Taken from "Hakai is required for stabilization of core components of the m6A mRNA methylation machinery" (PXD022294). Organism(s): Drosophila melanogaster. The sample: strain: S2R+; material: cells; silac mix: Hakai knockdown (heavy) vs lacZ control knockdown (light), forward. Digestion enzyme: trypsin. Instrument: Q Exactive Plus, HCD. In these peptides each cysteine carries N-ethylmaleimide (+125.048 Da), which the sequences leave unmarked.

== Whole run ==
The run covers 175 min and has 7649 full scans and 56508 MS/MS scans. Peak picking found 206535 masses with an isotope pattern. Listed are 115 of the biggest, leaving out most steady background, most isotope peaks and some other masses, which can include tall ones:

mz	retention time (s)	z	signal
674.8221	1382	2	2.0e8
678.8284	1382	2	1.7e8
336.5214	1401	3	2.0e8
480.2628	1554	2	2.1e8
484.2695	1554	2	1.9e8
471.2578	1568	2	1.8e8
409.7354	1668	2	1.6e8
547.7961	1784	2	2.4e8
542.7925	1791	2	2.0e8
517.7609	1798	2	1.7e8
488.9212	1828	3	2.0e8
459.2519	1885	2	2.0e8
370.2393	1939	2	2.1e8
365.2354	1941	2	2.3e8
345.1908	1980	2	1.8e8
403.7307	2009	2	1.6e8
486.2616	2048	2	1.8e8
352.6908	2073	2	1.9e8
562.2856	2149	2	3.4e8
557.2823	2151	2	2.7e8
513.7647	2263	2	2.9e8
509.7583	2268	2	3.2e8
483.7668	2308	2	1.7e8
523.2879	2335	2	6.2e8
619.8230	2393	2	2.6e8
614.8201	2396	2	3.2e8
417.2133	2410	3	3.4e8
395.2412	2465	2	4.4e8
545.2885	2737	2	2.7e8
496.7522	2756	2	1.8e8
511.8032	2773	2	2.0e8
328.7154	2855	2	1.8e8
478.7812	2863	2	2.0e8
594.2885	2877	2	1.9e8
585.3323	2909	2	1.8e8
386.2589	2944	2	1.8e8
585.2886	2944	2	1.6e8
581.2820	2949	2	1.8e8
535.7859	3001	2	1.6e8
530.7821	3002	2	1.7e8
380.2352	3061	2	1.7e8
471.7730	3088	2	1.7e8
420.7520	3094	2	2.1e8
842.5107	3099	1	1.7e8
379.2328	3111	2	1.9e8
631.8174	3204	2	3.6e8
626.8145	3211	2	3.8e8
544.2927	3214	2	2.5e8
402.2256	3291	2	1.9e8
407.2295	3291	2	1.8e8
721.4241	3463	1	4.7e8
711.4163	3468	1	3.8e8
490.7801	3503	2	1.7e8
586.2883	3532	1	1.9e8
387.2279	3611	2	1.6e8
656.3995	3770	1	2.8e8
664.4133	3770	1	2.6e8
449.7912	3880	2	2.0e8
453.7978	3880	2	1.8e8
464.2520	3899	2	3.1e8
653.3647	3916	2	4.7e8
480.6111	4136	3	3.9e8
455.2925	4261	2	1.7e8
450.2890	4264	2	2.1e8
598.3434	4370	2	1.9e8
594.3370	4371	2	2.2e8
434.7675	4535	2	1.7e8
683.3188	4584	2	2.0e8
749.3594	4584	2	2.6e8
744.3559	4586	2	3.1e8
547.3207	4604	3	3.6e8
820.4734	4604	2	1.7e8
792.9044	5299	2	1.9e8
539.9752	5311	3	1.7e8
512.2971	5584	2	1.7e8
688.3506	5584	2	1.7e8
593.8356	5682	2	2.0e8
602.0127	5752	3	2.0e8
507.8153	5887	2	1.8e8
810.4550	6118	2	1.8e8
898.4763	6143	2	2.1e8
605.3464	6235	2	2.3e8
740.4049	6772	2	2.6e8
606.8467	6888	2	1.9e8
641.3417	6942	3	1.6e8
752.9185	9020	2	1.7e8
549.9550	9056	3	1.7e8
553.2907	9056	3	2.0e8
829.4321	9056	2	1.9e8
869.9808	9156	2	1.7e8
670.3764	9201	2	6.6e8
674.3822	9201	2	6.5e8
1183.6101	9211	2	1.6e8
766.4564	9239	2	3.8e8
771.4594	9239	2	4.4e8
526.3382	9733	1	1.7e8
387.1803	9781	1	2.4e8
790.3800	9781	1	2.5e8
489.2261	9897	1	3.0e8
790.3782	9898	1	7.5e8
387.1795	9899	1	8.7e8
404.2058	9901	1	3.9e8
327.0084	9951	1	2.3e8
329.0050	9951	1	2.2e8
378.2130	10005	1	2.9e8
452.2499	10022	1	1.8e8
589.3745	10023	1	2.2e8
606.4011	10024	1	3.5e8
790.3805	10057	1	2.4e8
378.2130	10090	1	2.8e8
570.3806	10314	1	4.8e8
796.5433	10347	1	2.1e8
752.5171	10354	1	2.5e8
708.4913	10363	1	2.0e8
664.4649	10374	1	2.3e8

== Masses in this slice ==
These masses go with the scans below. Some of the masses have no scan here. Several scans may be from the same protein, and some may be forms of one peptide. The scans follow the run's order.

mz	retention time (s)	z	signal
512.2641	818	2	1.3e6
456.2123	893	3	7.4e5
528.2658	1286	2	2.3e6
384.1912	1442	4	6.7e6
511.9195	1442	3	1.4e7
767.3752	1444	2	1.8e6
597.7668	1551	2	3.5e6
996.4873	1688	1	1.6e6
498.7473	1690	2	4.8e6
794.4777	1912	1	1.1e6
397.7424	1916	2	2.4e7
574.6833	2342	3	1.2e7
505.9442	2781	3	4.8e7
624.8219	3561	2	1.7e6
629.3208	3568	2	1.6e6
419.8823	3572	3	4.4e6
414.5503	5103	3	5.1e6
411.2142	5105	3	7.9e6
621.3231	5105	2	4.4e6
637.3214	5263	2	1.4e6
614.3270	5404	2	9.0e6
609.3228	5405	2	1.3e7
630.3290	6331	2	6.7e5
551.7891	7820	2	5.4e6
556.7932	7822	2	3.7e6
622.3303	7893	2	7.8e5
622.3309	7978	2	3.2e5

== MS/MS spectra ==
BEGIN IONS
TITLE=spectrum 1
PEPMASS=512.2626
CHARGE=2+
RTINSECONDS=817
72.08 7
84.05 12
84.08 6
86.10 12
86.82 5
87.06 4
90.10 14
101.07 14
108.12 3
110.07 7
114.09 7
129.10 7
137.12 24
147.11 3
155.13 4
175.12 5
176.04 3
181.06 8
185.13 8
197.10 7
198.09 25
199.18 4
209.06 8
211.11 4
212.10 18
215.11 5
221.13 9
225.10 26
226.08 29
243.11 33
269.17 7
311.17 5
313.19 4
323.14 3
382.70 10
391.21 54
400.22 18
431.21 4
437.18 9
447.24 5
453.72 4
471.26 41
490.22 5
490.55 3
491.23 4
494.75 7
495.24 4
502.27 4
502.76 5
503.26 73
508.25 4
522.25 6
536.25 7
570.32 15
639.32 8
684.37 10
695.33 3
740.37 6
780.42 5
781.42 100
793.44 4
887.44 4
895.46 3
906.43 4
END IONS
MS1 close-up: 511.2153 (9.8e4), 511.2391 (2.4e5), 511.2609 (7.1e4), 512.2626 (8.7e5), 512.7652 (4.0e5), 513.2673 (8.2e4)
Best candidate: QNPNVASQR(+10) (prob. 90%)
Source protein: Stromal interaction molecule homolog (Stim, P83094)
Explained peaks:
185.13 → y1
313.19 → y2
400.22 → y3
471.26 → y4
570.32 → y5
684.37 → y6
781.42 → y7
391.21 → y7 2+
895.46 → y8
243.11 → b2
382.70 → y7-NH3 2+
225.10 → b2-H2O
226.08 → b2-NH3
323.14 → b3-NH3
437.18 → b4-NH3
536.25 → b5-NH3
101.07 → a1
215.11 → a2
503.26 → parent-H2O 2+
212.10 → internal NP
311.17 → internal PNV
72.08 → V immonium
84.05 → Q-NH3 immonium
87.06 → N immonium

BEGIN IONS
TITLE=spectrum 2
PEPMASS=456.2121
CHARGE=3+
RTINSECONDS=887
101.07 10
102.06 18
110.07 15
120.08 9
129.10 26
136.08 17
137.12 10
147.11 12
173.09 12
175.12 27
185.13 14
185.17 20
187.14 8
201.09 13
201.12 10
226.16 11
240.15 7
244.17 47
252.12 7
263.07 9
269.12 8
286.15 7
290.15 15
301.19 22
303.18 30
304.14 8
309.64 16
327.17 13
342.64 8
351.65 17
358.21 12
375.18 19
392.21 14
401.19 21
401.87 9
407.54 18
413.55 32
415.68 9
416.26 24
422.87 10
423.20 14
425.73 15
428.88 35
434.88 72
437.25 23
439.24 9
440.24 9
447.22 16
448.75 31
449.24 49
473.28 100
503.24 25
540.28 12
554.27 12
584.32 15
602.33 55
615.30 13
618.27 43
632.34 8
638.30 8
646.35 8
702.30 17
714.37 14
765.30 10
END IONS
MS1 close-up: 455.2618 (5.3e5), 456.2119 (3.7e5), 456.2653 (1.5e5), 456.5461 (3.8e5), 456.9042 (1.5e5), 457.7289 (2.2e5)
Best candidate: RM(ox)AQDM(ox)EGLQR (prob. 99%)
Source protein: Stromal interaction molecule homolog (Stim, P83094)
Explained peaks:
175.12 → y1
303.18 → y2
416.26 → y3
473.28 → y4
602.33 → y5
304.14 → b2
375.18 → b3
503.24 → b4
252.12 → b4 2+
618.27 → b5
309.64 → b5 2+
765.30 → b6
286.15 → y2-NH3
584.32 → y5-H2O
240.15 → b2-CH4SO
439.24 → b4-CH4SO
554.27 → b5-CH4SO
434.88 → parent-CH4SO 3+
101.07 → Q immonium
102.06 → E immonium

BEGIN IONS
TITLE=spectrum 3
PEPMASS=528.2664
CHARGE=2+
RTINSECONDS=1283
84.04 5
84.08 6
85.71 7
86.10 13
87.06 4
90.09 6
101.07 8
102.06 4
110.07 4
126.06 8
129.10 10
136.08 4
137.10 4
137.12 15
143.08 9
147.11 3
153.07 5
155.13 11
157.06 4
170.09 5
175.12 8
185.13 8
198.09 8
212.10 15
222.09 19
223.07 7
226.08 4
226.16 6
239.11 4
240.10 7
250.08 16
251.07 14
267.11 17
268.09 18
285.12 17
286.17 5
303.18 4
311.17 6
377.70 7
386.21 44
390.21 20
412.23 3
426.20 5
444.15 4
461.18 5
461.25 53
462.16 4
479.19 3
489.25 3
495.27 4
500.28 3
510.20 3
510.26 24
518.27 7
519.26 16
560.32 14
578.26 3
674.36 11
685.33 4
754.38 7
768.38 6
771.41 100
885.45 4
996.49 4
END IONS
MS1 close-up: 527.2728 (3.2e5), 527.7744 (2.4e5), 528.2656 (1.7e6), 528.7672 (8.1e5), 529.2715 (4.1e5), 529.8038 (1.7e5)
Best candidate: (ac)-QNPNVASQR (prob. 80%); something else (prob. 20%)
Source protein: Stromal interaction molecule homolog (Stim, P83094), if the peptide is right
Explained peaks:
175.12 → y1
303.18 → y2
390.21 → y3
461.25 → y4
560.32 → y5
674.36 → y6
771.41 → y7
386.21 → y7 2+
885.45 → y8
285.12 → b2
754.38 → y7-NH3
377.70 → y7-NH3 2+
267.11 → b2-H2O
268.09 → b2-NH3
479.19 → b4-NH3
578.26 → b5-NH3
143.08 → a1
519.26 → parent-H2O 2+
212.10 → internal NP
311.17 → internal PNV
84.04 → Q-NH3 immonium
87.06 → N immonium
101.07 → Q immonium

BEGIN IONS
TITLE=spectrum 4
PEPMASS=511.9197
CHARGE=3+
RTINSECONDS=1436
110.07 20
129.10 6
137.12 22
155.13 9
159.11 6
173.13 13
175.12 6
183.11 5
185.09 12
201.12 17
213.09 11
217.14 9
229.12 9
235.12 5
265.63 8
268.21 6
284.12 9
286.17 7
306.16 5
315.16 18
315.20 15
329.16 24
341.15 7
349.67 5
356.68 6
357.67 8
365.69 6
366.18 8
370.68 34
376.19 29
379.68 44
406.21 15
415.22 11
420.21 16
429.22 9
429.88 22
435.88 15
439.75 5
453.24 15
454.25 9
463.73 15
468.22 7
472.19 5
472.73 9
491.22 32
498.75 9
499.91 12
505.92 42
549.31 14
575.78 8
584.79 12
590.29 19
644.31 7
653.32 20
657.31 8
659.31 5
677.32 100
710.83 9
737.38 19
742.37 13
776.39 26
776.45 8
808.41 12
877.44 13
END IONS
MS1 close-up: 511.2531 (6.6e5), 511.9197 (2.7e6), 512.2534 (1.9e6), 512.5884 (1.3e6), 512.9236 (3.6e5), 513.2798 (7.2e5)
Best candidate: LDHGPHTVSVDSNR (prob. 99%)
Source protein: Stromal interaction molecule homolog (Stim, P83094)
Explained peaks:
175.12 → y1
376.19 → y3
491.22 → y4
590.29 → y5
677.32 → y6
776.39 → y7
877.44 → y8
584.79 → y11 2+
653.32 → y12 2+
435.88 → y12 3+
710.83 → y13 2+
229.12 → b2
366.18 → b3
657.31 → b6
329.16 → b6 2+
379.68 → b7 2+
429.22 → b8 2+
472.73 → b9 2+
659.31 → y6-H2O
498.75 → y9-H2O 2+
575.78 → y11-H2O 2+
644.31 → y12-H2O 2+
370.68 → b7-H2O 2+
420.21 → b8-H2O 2+
463.73 → b9-H2O 2+
201.12 → a2
505.92 → parent-H2O 3+
235.12 → internal PH
110.07 → H immonium

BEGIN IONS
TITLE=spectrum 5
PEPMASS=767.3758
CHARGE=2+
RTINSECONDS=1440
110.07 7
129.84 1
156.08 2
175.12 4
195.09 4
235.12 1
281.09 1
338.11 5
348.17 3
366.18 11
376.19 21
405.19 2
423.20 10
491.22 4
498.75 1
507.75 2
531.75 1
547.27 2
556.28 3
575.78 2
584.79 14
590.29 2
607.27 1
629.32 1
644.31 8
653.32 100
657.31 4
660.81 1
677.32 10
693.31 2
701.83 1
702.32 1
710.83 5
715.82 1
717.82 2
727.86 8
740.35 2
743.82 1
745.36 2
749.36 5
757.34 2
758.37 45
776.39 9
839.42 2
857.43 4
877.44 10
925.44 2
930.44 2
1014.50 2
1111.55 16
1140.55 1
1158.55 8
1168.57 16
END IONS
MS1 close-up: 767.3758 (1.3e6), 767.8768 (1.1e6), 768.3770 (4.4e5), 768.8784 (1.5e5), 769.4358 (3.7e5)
The same neutral mass as scan 4, in a different charge state and at about the same time. Shared peaks include that scan's y4, y5, y6, y7, y8, y11 2+, y12 2+ and y13 2+.
Best candidate: LDHGPHTVSVDSNR (prob. 99%)
Source protein: Stromal interaction molecule homolog (Stim, P83094)
Explained peaks:
175.12 → y1
376.19 → y3
491.22 → y4
590.29 → y5
677.32 → y6
776.39 → y7
877.44 → y8
1014.50 → y9
507.75 → y9 2+
1111.55 → y10
556.28 → y10 2+
1168.57 → y11
584.79 → y11 2+
653.32 → y12 2+
710.83 → y13 2+
366.18 → b3
423.20 → b4
657.31 → b6
857.43 → b8
1158.55 → b11
498.75 → y9-H2O 2+
547.27 → y10-H2O 2+
575.78 → y11-H2O 2+
644.31 → y12-H2O 2+
701.83 → y13-H2O 2+
702.32 → y13-NH3 2+
348.17 → b3-H2O
405.19 → b4-H2O
740.35 → b7-H2O
839.42 → b8-H2O
1140.55 → b11-H2O
629.32 → a6
195.09 → internal HG
235.12 → internal PH
110.07 → H immonium

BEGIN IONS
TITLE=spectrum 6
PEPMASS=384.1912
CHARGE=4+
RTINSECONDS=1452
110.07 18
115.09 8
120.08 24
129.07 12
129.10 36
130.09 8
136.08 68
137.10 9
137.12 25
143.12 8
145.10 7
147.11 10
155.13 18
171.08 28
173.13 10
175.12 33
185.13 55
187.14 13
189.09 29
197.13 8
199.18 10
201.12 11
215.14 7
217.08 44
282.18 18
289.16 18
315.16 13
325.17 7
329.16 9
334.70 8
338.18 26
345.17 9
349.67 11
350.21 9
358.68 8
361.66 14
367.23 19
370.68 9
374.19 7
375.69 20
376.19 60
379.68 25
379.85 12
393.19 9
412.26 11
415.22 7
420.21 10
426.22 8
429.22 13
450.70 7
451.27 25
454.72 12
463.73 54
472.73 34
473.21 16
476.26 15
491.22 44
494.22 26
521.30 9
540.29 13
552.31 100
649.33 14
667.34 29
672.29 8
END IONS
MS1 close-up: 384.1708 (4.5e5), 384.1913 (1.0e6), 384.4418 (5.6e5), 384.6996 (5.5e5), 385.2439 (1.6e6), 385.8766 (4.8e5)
Same neutral mass as scan 5, at another charge and at about the same time. Shared peaks include scan 5's y1, y3 and y4.
Best candidate: LDHGPHTVSVDSNR (prob. 99%)
Source protein: Stromal interaction molecule homolog (Stim, P83094)
Explained peaks:
175.12 → y1
289.16 → y2
376.19 → y3
491.22 → y4
329.16 → b6 2+
379.68 → b7 2+
429.22 → b8 2+
472.73 → b9 2+
473.21 → y4-H2O
370.68 → b7-H2O 2+
420.21 → b8-H2O 2+
463.73 → b9-H2O 2+
201.12 → a2
338.18 → a3
393.19 → internal GPHT
110.07 → H immonium

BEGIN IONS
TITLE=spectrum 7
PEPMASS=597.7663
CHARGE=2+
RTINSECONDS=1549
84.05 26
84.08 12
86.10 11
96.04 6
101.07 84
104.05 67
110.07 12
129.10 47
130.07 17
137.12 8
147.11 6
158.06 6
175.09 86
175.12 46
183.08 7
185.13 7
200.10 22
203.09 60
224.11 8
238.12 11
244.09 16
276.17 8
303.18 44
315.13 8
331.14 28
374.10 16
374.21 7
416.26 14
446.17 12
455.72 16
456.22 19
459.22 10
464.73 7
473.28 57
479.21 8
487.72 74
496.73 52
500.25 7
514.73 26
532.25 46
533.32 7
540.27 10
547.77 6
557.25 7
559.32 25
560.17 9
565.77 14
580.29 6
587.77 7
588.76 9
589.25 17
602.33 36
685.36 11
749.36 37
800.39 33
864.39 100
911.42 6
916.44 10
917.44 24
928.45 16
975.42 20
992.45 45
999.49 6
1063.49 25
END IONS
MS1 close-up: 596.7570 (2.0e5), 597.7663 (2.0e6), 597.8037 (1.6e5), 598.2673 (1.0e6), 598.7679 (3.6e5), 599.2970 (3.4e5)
Compared with scan 2, this peptide measures about 172.10 Da lighter. Recurring here: scan 2's y1, y2, y3, y4 and y5. Shifted by that mass: that scan's b3 to 203.09 (b2 here), b4 to 331.14 (b3 here), b5 to 446.17 (b4 here).
Best candidate: MAQDM(ox)EGLQR (prob. 99%)
Source protein: Stromal interaction molecule homolog (Stim, P83094)
Explained peaks:
175.12 → y1
303.18 → y2
416.26 → y3
473.28 → y4
602.33 → y5
749.36 → y6
864.39 → y7
992.45 → y8
496.73 → y8 2+
1063.49 → y9
532.25 → y9 2+
203.09 → b2
331.14 → b3
446.17 → b4
685.36 → y6-CH4SO
800.39 → y7-CH4SO
928.45 → y8-CH4SO
975.42 → y8-NH3
464.73 → y8-CH4SO 2+
487.72 → y8-H2O 2+
999.49 → y9-CH4SO
500.25 → y9-CH4SO 2+
175.09 → a2
565.77 → parent-CH4SO 2+
588.76 → parent-H2O 2+
589.25 → parent-NH3 2+
200.10 → internal AQ
244.09 → internal QD
315.13 → internal AQD
84.05 → E-H2O immonium
86.10 → L/I immonium
101.07 → Q immonium
104.05 → M immonium

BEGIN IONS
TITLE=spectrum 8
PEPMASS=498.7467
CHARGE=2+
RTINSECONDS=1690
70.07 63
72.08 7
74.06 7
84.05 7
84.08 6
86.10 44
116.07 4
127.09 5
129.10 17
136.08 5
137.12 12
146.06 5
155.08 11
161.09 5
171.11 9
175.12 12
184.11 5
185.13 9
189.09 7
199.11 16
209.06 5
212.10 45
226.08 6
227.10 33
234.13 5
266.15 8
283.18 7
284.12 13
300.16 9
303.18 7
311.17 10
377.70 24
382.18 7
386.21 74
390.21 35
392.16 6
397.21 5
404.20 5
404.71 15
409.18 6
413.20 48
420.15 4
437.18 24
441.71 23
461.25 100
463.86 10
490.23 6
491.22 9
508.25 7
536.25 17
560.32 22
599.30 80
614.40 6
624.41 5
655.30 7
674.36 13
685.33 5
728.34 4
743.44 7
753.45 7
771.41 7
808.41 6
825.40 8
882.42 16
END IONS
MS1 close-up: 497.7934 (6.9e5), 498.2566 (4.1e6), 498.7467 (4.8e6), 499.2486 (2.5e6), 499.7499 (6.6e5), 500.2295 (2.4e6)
Best candidate: (pyro)-QNPNVASQR (prob. 99%)
Source protein: Stromal interaction molecule homolog (Stim, P83094)
Explained peaks:
175.12 → y1
303.18 → y2
390.21 → y3
461.25 → y4
560.32 → y5
674.36 → y6
771.41 → y7
386.21 → y7 2+
226.08 → b2
437.18 → b4
536.25 → b5
377.70 → y7-NH3 2+
209.06 → b2-NH3
420.15 → b4-NH3
84.05 → a1
409.18 → a4
508.25 → a5
490.23 → parent-NH3 2+
171.11 → internal VA
184.11 → internal NP-CO
212.10 → internal NP
311.17 → internal PNV
70.07 → P immonium
72.08 → V immonium

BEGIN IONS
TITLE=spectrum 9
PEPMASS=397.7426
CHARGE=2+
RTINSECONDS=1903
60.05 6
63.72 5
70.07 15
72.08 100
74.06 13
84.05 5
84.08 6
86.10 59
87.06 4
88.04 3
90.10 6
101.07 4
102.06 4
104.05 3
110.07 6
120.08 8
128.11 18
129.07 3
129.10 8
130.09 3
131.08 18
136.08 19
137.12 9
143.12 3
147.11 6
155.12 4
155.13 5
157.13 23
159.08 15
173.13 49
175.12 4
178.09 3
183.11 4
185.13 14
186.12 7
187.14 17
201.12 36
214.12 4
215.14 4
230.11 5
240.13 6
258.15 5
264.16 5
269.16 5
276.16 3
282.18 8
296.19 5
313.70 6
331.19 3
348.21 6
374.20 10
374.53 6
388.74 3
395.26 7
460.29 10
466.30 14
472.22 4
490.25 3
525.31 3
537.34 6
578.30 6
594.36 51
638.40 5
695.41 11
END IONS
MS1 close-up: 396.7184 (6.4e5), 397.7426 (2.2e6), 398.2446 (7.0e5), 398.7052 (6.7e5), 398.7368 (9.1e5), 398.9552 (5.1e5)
Best candidate: VTGAALPR(+10) (prob. 99%)
Source protein: Stromal interaction molecule homolog (Stim, P83094)
Explained peaks:
185.13 → y1
282.18 → y2
395.26 → y3
466.30 → y4
537.34 → y5
594.36 → y6
695.41 → y7
348.21 → y7 2+
201.12 → b2
258.15 → b3
183.11 → b2-H2O
240.13 → b3-H2O
173.13 → a2
388.74 → parent-H2O 2+
101.07 → internal GA-CO
129.07 → internal GA
131.08 → internal TG-CO
159.08 → internal TG
230.11 → internal TGA
70.07 → P immonium
72.08 → V immonium
74.06 → T immonium
86.10 → L/I immonium

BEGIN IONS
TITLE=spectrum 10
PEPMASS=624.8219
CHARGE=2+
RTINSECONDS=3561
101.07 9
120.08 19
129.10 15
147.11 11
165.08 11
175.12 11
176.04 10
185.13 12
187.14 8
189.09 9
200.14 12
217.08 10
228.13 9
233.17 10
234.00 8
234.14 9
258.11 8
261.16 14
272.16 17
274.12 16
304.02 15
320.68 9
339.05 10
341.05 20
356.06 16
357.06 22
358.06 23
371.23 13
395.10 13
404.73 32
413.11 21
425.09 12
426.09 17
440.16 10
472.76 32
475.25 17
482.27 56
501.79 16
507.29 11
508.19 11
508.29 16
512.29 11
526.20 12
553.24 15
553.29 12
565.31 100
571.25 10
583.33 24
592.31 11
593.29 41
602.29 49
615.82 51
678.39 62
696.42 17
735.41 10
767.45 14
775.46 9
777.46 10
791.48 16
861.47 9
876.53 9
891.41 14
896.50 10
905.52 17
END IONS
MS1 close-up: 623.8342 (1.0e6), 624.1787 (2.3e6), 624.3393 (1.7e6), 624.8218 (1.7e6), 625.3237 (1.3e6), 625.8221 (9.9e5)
Best candidate: FGM(ox)EAIASLHR selected as M+1 (prob. 80%); something else (prob. 20%)
Source protein: Stromal interaction molecule homolog (Stim, P83094), if the peptide is right
Explained peaks:
175.12 → y1
512.29 → y4
583.33 → y5
696.42 → y6
767.45 → y7
896.50 → y8
592.31 → parent-CH4SO 2+
120.08 → F immonium

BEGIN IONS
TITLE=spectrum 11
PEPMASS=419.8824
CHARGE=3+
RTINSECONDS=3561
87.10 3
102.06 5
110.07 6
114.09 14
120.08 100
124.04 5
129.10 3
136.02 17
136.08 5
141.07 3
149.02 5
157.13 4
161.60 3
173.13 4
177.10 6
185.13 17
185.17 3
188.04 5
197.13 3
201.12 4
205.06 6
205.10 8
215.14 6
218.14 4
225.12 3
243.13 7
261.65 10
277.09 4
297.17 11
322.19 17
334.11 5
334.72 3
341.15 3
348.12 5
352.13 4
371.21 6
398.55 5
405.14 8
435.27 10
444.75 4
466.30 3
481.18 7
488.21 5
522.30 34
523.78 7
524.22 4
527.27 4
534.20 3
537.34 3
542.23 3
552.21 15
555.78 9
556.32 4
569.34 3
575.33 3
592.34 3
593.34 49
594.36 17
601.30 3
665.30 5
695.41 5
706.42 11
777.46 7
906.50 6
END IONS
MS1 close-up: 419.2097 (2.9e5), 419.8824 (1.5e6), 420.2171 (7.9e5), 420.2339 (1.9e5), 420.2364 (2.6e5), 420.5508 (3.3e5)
Best candidate: FGM(ox)EAIASLHR(+10) (prob. 99%)
Source protein: Stromal interaction molecule homolog (Stim, P83094)
Explained peaks:
185.13 → y1
322.19 → y2
161.60 → y2 2+
435.27 → y3
218.14 → y3 2+
522.30 → y4
261.65 → y4 2+
593.34 → y5
297.17 → y5 2+
706.42 → y6
777.46 → y7
906.50 → y8
527.27 → y9 2+
555.78 → y10 2+
205.10 → b2
352.13 → b3
481.18 → b4
552.21 → b5
665.30 → b6
575.33 → y5-H2O
444.75 → y8-H2O 2+
523.78 → y10-CH4SO 2+
488.21 → b5-CH4SO
534.20 → b5-H2O
601.30 → b6-CH4SO
177.10 → a2
524.22 → a5
398.55 → parent-CH4SO 3+
173.13 → internal SL-CO
201.12 → internal SL
205.06 → internal GM(ox)
277.09 → internal M(ox)E
334.11 → internal GM(ox)E
348.12 → internal M(ox)EA
405.14 → internal GM(ox)EA
102.06 → E immonium
110.07 → H immonium
120.08 → F immonium

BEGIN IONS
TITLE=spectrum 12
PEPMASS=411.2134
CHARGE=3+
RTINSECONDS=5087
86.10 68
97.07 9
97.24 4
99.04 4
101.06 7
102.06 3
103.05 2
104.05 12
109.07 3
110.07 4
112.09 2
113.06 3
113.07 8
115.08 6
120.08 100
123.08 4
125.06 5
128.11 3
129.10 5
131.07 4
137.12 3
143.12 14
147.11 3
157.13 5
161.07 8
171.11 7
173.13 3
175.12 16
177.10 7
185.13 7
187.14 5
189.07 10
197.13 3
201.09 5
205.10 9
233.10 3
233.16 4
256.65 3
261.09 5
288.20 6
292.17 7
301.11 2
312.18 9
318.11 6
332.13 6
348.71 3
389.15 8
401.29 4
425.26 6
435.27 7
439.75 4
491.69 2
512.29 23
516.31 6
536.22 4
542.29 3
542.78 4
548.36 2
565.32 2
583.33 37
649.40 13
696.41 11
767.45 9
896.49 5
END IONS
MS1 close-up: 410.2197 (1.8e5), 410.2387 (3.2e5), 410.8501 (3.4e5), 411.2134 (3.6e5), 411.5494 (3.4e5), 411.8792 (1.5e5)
Best candidate: FGMEAIASLHR (prob. 99%)
Source protein: Stromal interaction molecule homolog (Stim, P83094)
Explained peaks:
175.12 → y1
312.18 → y2
425.26 → y3
512.29 → y4
256.65 → y4 2+
583.33 → y5
292.17 → y5 2+
696.41 → y6
348.71 → y6 2+
767.45 → y7
896.49 → y8
542.78 → y10 2+
205.10 → b2
536.22 → b5
565.32 → y5-H2O
439.75 → y8-H2O 2+
177.10 → a2
157.13 → internal AI-CO
161.07 → internal GM-CO
185.13 → internal AI
189.07 → internal GM
201.09 → internal EA
233.10 → internal ME-CO
261.09 → internal ME
318.11 → internal GME
332.13 → internal MEA
389.15 → internal GMEA
86.10 → L/I immonium
102.06 → E immonium
104.05 → M immonium
110.07 → H immonium
112.09 → R-NH3 immonium
120.08 → F immonium

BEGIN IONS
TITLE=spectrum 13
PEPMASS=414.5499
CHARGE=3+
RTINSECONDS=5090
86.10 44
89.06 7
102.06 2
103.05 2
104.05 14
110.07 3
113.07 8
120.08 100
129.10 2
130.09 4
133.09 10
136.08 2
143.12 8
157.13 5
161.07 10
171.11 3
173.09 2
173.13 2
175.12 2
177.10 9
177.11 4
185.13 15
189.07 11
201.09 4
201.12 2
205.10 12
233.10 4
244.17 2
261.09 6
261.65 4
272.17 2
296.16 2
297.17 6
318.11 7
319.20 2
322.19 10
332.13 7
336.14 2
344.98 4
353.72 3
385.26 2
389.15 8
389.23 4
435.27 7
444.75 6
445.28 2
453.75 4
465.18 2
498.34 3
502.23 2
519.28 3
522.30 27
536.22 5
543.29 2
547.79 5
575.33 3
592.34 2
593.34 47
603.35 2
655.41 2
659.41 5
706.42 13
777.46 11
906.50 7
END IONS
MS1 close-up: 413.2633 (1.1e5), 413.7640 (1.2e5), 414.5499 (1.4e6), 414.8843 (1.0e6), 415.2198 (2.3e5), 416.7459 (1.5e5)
Relative to scan 12, this peptide measures about 10.01 Da heavier. The peaks in common include that scan's b2 and b5. Moved by the same mass, divided by the ion's charge: scan 12's y1 to 185.13, y2 to 322.19, y3 to 435.27, y4 to 522.30, y4 2+ to 261.65.
Best candidate: FGMEAIASLHR(+10) (prob. 99%)
Source protein: Stromal interaction molecule homolog (Stim, P83094)
Explained peaks:
185.13 → y1
322.19 → y2
435.27 → y3
522.30 → y4
261.65 → y4 2+
593.34 → y5
297.17 → y5 2+
706.42 → y6
353.72 → y6 2+
777.46 → y7
389.23 → y7 2+
906.50 → y8
453.75 → y8 2+
519.28 → y9 2+
547.79 → y10 2+
205.10 → b2
336.14 → b3
465.18 → b4
536.22 → b5
575.33 → y5-H2O
444.75 → y8-H2O 2+
177.10 → a2
161.07 → internal GM-CO
173.09 → internal EA-CO
173.13 → internal SL-CO
189.07 → internal GM
201.09 → internal EA
201.12 → internal SL
233.10 → internal ME-CO
261.09 → internal ME
318.11 → internal GME
332.13 → internal MEA
389.15 → internal GMEA
86.10 → L/I immonium
102.06 → E immonium
104.05 → M immonium
110.07 → H immonium
120.08 → F immonium

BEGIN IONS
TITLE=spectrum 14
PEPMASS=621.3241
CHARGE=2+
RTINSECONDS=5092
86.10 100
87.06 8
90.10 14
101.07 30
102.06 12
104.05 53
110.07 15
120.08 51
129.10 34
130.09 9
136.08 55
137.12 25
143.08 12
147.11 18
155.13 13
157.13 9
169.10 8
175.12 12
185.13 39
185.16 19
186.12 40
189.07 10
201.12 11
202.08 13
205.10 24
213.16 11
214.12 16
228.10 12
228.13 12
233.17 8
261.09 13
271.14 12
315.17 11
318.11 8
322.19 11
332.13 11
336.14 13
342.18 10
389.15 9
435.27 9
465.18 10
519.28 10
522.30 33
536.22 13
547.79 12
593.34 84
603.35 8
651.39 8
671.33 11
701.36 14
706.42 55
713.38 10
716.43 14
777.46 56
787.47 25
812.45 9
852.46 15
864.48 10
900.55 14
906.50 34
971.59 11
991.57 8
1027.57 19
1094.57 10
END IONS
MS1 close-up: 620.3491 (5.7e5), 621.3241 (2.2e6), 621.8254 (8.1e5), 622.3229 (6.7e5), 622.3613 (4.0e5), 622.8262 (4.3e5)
The same neutral mass as scan 13, at another charge and at about the same time. Shared peaks include scan 13's y3, y4, y5, y6, y7, y8, y9 2+ and y10 2+.
Best candidate: FGMEAIASLHR(+10) (prob. 99%)
Source protein: Stromal interaction molecule homolog (Stim, P83094)
Explained peaks:
185.13 → y1
322.19 → y2
435.27 → y3
522.30 → y4
593.34 → y5
706.42 → y6
777.46 → y7
906.50 → y8
519.28 → y9 2+
1094.57 → y10
547.79 → y10 2+
205.10 → b2
336.14 → b3
465.18 → b4
536.22 → b5
189.07 → internal GM
201.12 → internal SL
261.09 → internal ME
318.11 → internal GME
332.13 → internal MEA
389.15 → internal GMEA
86.10 → L/I immonium
102.06 → E immonium
104.05 → M immonium
110.07 → H immonium
120.08 → F immonium

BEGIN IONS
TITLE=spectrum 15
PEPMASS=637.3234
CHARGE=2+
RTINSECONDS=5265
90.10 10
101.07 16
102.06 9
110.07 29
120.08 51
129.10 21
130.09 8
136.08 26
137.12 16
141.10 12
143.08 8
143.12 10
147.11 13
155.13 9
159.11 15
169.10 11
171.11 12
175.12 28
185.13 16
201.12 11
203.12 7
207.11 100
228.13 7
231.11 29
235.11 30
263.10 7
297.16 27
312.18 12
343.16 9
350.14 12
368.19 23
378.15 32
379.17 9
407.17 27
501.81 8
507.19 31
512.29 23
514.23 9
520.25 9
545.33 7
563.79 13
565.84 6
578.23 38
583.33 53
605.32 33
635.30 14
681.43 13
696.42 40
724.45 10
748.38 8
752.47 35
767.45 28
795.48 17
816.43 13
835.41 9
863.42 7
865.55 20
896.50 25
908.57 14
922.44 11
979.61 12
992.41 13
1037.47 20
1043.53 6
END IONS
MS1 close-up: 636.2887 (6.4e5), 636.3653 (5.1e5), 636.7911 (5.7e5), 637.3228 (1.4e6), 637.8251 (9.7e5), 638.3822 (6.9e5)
Compared with scan 12, this peptide measures about 42.01 Da heavier. Recurring here: that scan's y1, y2, y4, y5, y6, y7 and y8. Shifted by that mass: that scan's b5 to 578.23.
Best candidate: (+26)-FGM(ox)EAIASLHR (prob. 80%); something else (prob. 20%)
Source protein: Stromal interaction molecule homolog (Stim, P83094), if the peptide is right
Explained peaks:
175.12 → y1
312.18 → y2
512.29 → y4
583.33 → y5
696.42 → y6
767.45 → y7
896.50 → y8
1043.53 → y9
231.11 → b2
378.15 → b3
507.19 → b4
578.23 → b5
514.23 → b5-CH4SO
203.12 → a2
605.32 → parent-CH4SO 2+
102.06 → E immonium
110.07 → H immonium
120.08 → F immonium

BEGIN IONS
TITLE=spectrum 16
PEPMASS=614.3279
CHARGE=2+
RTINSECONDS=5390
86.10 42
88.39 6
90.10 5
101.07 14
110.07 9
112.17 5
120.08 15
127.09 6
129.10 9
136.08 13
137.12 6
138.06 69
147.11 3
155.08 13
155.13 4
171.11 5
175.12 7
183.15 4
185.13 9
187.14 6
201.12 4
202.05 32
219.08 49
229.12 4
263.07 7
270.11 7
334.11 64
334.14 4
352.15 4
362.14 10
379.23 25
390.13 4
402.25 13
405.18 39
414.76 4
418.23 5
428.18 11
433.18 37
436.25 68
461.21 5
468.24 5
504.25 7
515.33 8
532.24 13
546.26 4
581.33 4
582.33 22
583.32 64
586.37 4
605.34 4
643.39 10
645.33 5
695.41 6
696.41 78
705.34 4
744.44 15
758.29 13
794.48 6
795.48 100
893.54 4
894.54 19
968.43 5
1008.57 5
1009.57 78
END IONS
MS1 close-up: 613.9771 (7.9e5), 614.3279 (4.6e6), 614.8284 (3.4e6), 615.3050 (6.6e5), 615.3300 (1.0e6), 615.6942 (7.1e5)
Best candidate: AM(ox)DVVLFGPPR(+10) (prob. 99%)
Source protein: Stromal interaction molecule homolog (Stim, P83094)
Explained peaks:
185.13 → y1
379.23 → y3
436.25 → y4
583.32 → y5
696.41 → y6
795.48 → y7
894.54 → y8
1009.57 → y9
219.08 → b2
334.11 → b3
433.18 → b4
532.24 → b5
645.33 → b6
155.08 → b2-CH4SO
270.11 → b3-CH4SO
468.24 → b5-CH4SO
581.33 → b6-CH4SO
405.18 → a4
504.25 → a5
582.33 → parent-CH4SO 2+
263.07 → internal M(ox)D
362.14 → internal M(ox)DV
461.21 → internal M(ox)DVV
86.10 → L/I immonium
120.08 → F immonium

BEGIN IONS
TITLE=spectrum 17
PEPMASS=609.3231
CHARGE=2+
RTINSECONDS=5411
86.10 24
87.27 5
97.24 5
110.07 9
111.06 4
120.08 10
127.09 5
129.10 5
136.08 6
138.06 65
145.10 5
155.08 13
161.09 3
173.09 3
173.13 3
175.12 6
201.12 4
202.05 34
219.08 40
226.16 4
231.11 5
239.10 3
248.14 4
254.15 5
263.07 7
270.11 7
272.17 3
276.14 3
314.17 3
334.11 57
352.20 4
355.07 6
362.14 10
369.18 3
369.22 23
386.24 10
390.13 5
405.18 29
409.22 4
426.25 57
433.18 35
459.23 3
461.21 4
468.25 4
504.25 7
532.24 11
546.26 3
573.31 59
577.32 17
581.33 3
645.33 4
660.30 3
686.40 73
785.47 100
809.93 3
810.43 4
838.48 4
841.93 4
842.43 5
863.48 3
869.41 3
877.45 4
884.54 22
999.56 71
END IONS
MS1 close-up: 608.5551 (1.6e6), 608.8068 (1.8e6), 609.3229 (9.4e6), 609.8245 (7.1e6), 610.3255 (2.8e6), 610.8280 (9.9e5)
Compared with scan 16, this peptide measures about 10.01 Da lighter. The peaks in common include that scan's b2, b3, b4, b5 and b6. Shifted by that mass: that scan's y1 to 175.12, y3 to 369.22, y4 to 426.25, y5 to 573.31, y6 to 686.40.
Best candidate: AM(ox)DVVLFGPPR (prob. 99%)
Source protein: Stromal interaction molecule homolog (Stim, P83094)
Explained peaks:
175.12 → y1
272.17 → y2
369.22 → y3
426.25 → y4
573.31 → y5
686.40 → y6
785.47 → y7
884.54 → y8
999.56 → y9
219.08 → b2
334.11 → b3
433.18 → b4
532.24 → b5
645.33 → b6
352.20 → y3-NH3
409.22 → y4-NH3
155.08 → b2-CH4SO
270.11 → b3-CH4SO
369.18 → b4-CH4SO
468.25 → b5-CH4SO
581.33 → b6-CH4SO
405.18 → a4
504.25 → a5
577.32 → parent-CH4SO 2+
263.07 → internal M(ox)D
314.17 → internal DVV
362.14 → internal M(ox)DV
461.21 → internal M(ox)DVV
86.10 → L/I immonium
120.08 → F immonium

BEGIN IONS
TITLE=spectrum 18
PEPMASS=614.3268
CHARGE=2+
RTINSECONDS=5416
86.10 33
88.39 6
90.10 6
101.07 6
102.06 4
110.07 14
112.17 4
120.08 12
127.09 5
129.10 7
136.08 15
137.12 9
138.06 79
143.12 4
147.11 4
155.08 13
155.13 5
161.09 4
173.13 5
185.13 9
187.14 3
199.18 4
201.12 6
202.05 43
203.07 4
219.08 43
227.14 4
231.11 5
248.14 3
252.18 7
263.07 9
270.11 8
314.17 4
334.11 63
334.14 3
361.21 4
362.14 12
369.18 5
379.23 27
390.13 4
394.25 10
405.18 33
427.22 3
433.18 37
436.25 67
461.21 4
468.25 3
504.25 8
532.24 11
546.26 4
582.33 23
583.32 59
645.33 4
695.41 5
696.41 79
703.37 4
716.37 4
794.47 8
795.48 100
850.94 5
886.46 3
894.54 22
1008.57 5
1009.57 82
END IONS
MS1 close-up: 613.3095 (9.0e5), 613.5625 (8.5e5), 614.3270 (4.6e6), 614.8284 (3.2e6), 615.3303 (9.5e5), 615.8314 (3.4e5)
The same precursor as scan 16 and at about the same time. Recurring here: that scan's y1, y3, y4, y5, y6, y7, y8 and y9.
Best candidate: AM(ox)DVVLFGPPR(+10) (prob. 99%)
Source protein: Stromal interaction molecule homolog (Stim, P83094)
Explained peaks:
185.13 → y1
379.23 → y3
436.25 → y4
583.32 → y5
696.41 → y6
795.48 → y7
894.54 → y8
1009.57 → y9
219.08 → b2
334.11 → b3
433.18 → b4
532.24 → b5
645.33 → b6
155.08 → b2-CH4SO
270.11 → b3-CH4SO
369.18 → b4-CH4SO
468.25 → b5-CH4SO
405.18 → a4
504.25 → a5
582.33 → parent-CH4SO 2+
263.07 → internal M(ox)D
314.17 → internal DVV
362.14 → internal M(ox)DV
461.21 → internal M(ox)DVV
86.10 → L/I immonium
120.08 → F immonium

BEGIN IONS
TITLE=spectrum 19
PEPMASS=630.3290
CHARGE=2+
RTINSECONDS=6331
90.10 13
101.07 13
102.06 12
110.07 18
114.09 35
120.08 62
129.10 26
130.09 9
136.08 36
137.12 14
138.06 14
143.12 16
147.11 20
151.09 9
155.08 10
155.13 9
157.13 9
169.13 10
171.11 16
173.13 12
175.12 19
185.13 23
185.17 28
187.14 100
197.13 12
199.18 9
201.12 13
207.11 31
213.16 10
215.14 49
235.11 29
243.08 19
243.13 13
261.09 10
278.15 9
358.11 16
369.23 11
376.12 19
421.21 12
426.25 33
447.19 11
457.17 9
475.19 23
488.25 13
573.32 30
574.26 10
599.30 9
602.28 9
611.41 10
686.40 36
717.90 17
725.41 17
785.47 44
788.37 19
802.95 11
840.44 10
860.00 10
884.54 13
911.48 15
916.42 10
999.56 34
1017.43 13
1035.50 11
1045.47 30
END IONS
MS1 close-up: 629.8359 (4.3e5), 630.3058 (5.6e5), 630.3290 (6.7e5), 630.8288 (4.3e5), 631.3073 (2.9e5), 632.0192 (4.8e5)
Compared with scan 17, this peptide measures about 42.01 Da heavier. Shared peaks include scan 17's y1, y3, y4, y5, y6, y7, y8 and y9. Shifted by that mass: scan 17's b2 to 261.09, b3 to 376.12, b4 to 475.19, b5 to 574.26.
Best candidate: (ac)-AM(ox)DVVLFGPPR (prob. 80%); something else (prob. 20%)
Source protein: Stromal interaction molecule homolog (Stim, P83094), if the peptide is right
Explained peaks:
175.12 → y1
369.23 → y3
426.25 → y4
573.32 → y5
686.40 → y6
785.47 → y7
884.54 → y8
999.56 → y9
261.09 → b2
376.12 → b3
475.19 → b4
574.26 → b5
243.08 → b2-H2O
358.11 → b3-H2O
457.17 → b4-H2O
447.19 → a4
120.08 → F immonium

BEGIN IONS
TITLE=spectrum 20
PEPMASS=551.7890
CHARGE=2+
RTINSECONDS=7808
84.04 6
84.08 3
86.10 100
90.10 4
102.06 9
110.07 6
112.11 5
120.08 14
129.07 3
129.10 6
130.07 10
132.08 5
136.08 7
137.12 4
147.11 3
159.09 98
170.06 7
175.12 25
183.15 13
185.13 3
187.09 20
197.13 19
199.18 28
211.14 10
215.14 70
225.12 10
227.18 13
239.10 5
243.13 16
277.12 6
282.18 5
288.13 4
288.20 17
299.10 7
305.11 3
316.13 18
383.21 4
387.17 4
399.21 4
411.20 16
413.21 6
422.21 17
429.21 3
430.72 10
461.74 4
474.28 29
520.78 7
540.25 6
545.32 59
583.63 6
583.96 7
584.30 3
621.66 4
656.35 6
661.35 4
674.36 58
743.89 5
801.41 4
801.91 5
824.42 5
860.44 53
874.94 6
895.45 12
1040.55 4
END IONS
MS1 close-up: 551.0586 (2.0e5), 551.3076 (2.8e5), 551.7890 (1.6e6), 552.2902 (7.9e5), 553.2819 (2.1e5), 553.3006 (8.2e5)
Best candidate: ELWEAWLR (prob. 99%)
Source protein: Stromal interaction molecule homolog (Stim, P83094)
Explained peaks:
175.12 → y1
288.20 → y2
474.28 → y3
545.32 → y4
674.36 → y5
860.44 → y6
430.72 → y6 2+
243.13 → b2
429.21 → b3
656.35 → y5-H2O
422.21 → y6-NH3 2+
225.12 → b2-H2O
411.20 → b3-H2O
540.25 → b4-H2O
102.06 → a1
215.14 → a2
288.13 → internal WE-CO
316.13 → internal WE
387.17 → internal WEA
84.04 → E-H2O immonium
86.10 → L/I immonium
159.09 → W immonium

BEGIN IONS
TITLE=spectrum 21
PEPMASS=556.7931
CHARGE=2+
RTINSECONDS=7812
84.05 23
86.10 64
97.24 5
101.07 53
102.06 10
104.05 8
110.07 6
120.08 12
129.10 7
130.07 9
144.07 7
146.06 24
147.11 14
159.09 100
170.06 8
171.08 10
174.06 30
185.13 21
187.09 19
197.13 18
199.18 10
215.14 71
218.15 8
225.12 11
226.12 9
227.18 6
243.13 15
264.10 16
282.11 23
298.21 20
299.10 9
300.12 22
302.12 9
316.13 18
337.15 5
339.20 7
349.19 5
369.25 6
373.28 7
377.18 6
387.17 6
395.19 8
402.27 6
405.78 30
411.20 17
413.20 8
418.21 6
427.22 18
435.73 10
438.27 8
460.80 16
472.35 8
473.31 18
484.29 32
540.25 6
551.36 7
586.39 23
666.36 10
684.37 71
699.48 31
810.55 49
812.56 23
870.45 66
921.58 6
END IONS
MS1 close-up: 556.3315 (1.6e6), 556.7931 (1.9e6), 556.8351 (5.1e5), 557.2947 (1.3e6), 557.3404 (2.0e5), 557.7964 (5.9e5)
Against scan 20, this peptide measures about 10.01 Da heavier. Shared peaks include scan 20's b2. Shifted by that mass: that scan's y1 to 185.13, y2 to 298.21, y3 to 484.29, y5 to 684.37, y6 to 870.45.
Best candidate: ELWEAWLR(+10) (prob. 99%)
Source protein: Stromal interaction molecule homolog (Stim, P83094)
Explained peaks:
185.13 → y1
298.21 → y2
484.29 → y3
684.37 → y5
870.45 → y6
435.73 → y6 2+
243.13 → b2
666.36 → y5-H2O
427.22 → y6-NH3 2+
225.12 → b2-H2O
411.20 → b3-H2O
540.25 → b4-H2O
102.06 → a1
215.14 → a2
316.13 → internal WE
387.17 → internal WEA
84.05 → E-H2O immonium
86.10 → L/I immonium
159.09 → W immonium

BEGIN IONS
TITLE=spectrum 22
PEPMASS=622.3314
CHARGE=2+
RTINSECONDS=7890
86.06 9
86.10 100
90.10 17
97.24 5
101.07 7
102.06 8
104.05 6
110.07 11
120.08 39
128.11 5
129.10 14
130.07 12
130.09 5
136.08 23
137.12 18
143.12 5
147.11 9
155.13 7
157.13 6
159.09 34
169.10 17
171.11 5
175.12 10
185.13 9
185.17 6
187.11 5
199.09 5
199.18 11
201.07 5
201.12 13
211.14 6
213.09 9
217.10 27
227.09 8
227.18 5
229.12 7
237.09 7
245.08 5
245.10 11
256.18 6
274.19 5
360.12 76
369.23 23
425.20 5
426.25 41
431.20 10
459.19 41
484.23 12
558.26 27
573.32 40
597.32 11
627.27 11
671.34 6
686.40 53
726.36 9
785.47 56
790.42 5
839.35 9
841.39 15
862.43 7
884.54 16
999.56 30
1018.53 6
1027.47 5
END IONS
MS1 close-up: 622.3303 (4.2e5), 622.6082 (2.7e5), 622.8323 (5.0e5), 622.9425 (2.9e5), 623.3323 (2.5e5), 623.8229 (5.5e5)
Relative to scan 17, the neutral mass is about 26.02 Da heavier. The peaks in common include that scan's y1, y3, y4, y5, y6, y7, y8 and y9. Shifted by that mass: that scan's b2 to 245.10, b3 to 360.12, b4 to 459.19, b5 to 558.26, b6 to 671.34.
Best candidate: (+26)-AM(ox)DVVLFGPPR (prob. 90%)
Source protein: Stromal interaction molecule homolog (Stim, P83094)
Explained peaks:
175.12 → y1
369.23 → y3
426.25 → y4
573.32 → y5
686.40 → y6
785.47 → y7
884.54 → y8
999.56 → y9
245.10 → b2
360.12 → b3
459.19 → b4
558.26 → b5
671.34 → b6
227.09 → b2-H2O
217.10 → a2
431.20 → a4
86.10 → L/I immonium
104.05 → M immonium
120.08 → F immonium

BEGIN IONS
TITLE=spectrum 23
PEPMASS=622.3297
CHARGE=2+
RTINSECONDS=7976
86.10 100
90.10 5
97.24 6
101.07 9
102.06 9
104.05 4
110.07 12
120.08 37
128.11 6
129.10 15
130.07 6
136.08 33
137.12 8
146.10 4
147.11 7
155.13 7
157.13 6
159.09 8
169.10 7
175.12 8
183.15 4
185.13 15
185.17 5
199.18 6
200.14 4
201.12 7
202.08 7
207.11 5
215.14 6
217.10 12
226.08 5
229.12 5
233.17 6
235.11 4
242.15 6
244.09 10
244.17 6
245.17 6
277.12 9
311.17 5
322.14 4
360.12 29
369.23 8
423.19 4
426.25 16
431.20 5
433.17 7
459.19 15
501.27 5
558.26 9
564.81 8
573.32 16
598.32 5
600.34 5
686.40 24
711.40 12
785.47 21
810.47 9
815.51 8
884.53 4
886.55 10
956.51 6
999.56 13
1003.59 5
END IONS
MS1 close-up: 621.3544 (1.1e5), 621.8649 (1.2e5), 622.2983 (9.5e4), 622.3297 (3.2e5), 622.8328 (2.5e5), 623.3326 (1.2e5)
Relative to scan 17, this peptide measures about 26.01 Da heavier. Shared peaks include scan 17's y1, y3, y4, y5, y6, y7, y8 and y9. Shifted by that mass: that scan's b3 to 360.12, b4 to 459.19, b5 to 558.26.
Best candidate: (ac)-AMDVVLFGPPR (prob. 90%)
Source protein: Stromal interaction molecule homolog (Stim, P83094)
Explained peaks:
175.12 → y1
369.23 → y3
426.25 → y4
573.32 → y5
686.40 → y6
785.47 → y7
884.53 → y8
999.56 → y9
360.12 → b3
459.19 → b4
558.26 → b5
217.10 → a2
431.20 → a4
86.10 → L/I immonium
104.05 → M immonium
120.08 → F immonium

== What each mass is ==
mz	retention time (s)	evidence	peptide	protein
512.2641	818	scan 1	QNPNVASQR(+10)	Stim
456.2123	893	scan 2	RM(ox)AQDM(ox)EGLQR	Stim
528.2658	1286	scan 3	(ac)-QNPNVASQR (uncertain)	Stim, if the peptide is right
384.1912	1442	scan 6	LDHGPHTVSVDSNR	Stim
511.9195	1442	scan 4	LDHGPHTVSVDSNR	Stim
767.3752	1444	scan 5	LDHGPHTVSVDSNR	Stim
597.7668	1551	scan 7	MAQDM(ox)EGLQR	Stim
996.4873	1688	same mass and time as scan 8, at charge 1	(pyro)-QNPNVASQR	Stim
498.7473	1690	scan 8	(pyro)-QNPNVASQR	Stim
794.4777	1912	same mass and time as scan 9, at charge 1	VTGAALPR(+10)	Stim
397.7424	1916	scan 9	VTGAALPR(+10)	Stim
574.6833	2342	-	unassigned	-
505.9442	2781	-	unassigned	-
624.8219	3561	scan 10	FGM(ox)EAIASLHR selected as M+1 (uncertain)	Stim, if the peptide is right
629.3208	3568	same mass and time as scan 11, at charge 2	FGM(ox)EAIASLHR(+10)	Stim
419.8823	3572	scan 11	FGM(ox)EAIASLHR(+10)	Stim
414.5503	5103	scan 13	FGMEAIASLHR(+10)	Stim
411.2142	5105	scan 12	FGMEAIASLHR	Stim
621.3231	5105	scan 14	FGMEAIASLHR(+10)	Stim
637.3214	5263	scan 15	(+26)-FGM(ox)EAIASLHR (uncertain)	Stim, if the peptide is right
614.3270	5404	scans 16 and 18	AM(ox)DVVLFGPPR(+10)	Stim
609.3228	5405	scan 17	AM(ox)DVVLFGPPR	Stim
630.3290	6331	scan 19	(ac)-AM(ox)DVVLFGPPR (uncertain)	Stim, if the peptide is right
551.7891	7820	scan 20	ELWEAWLR	Stim
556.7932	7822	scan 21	ELWEAWLR(+10)	Stim
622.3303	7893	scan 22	(+26)-AM(ox)DVVLFGPPR	Stim
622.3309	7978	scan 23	(ac)-AMDVVLFGPPR	Stim

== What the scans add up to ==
- Scans 1, 2, 4, 5, 6, 7, 8, 9, 11, 12, 13, 14, 16, 17, 18, 20, 21, 22 and 23: 8 peptides of Stromal interaction molecule homolog (Stim, P83094). These scans cover residues 24-37, 46-54, 142-152, 200-207, 240-247, 275-285 and 323-333 of its 570 residues. Scans 3, 10, 15 and 19 may belong here too.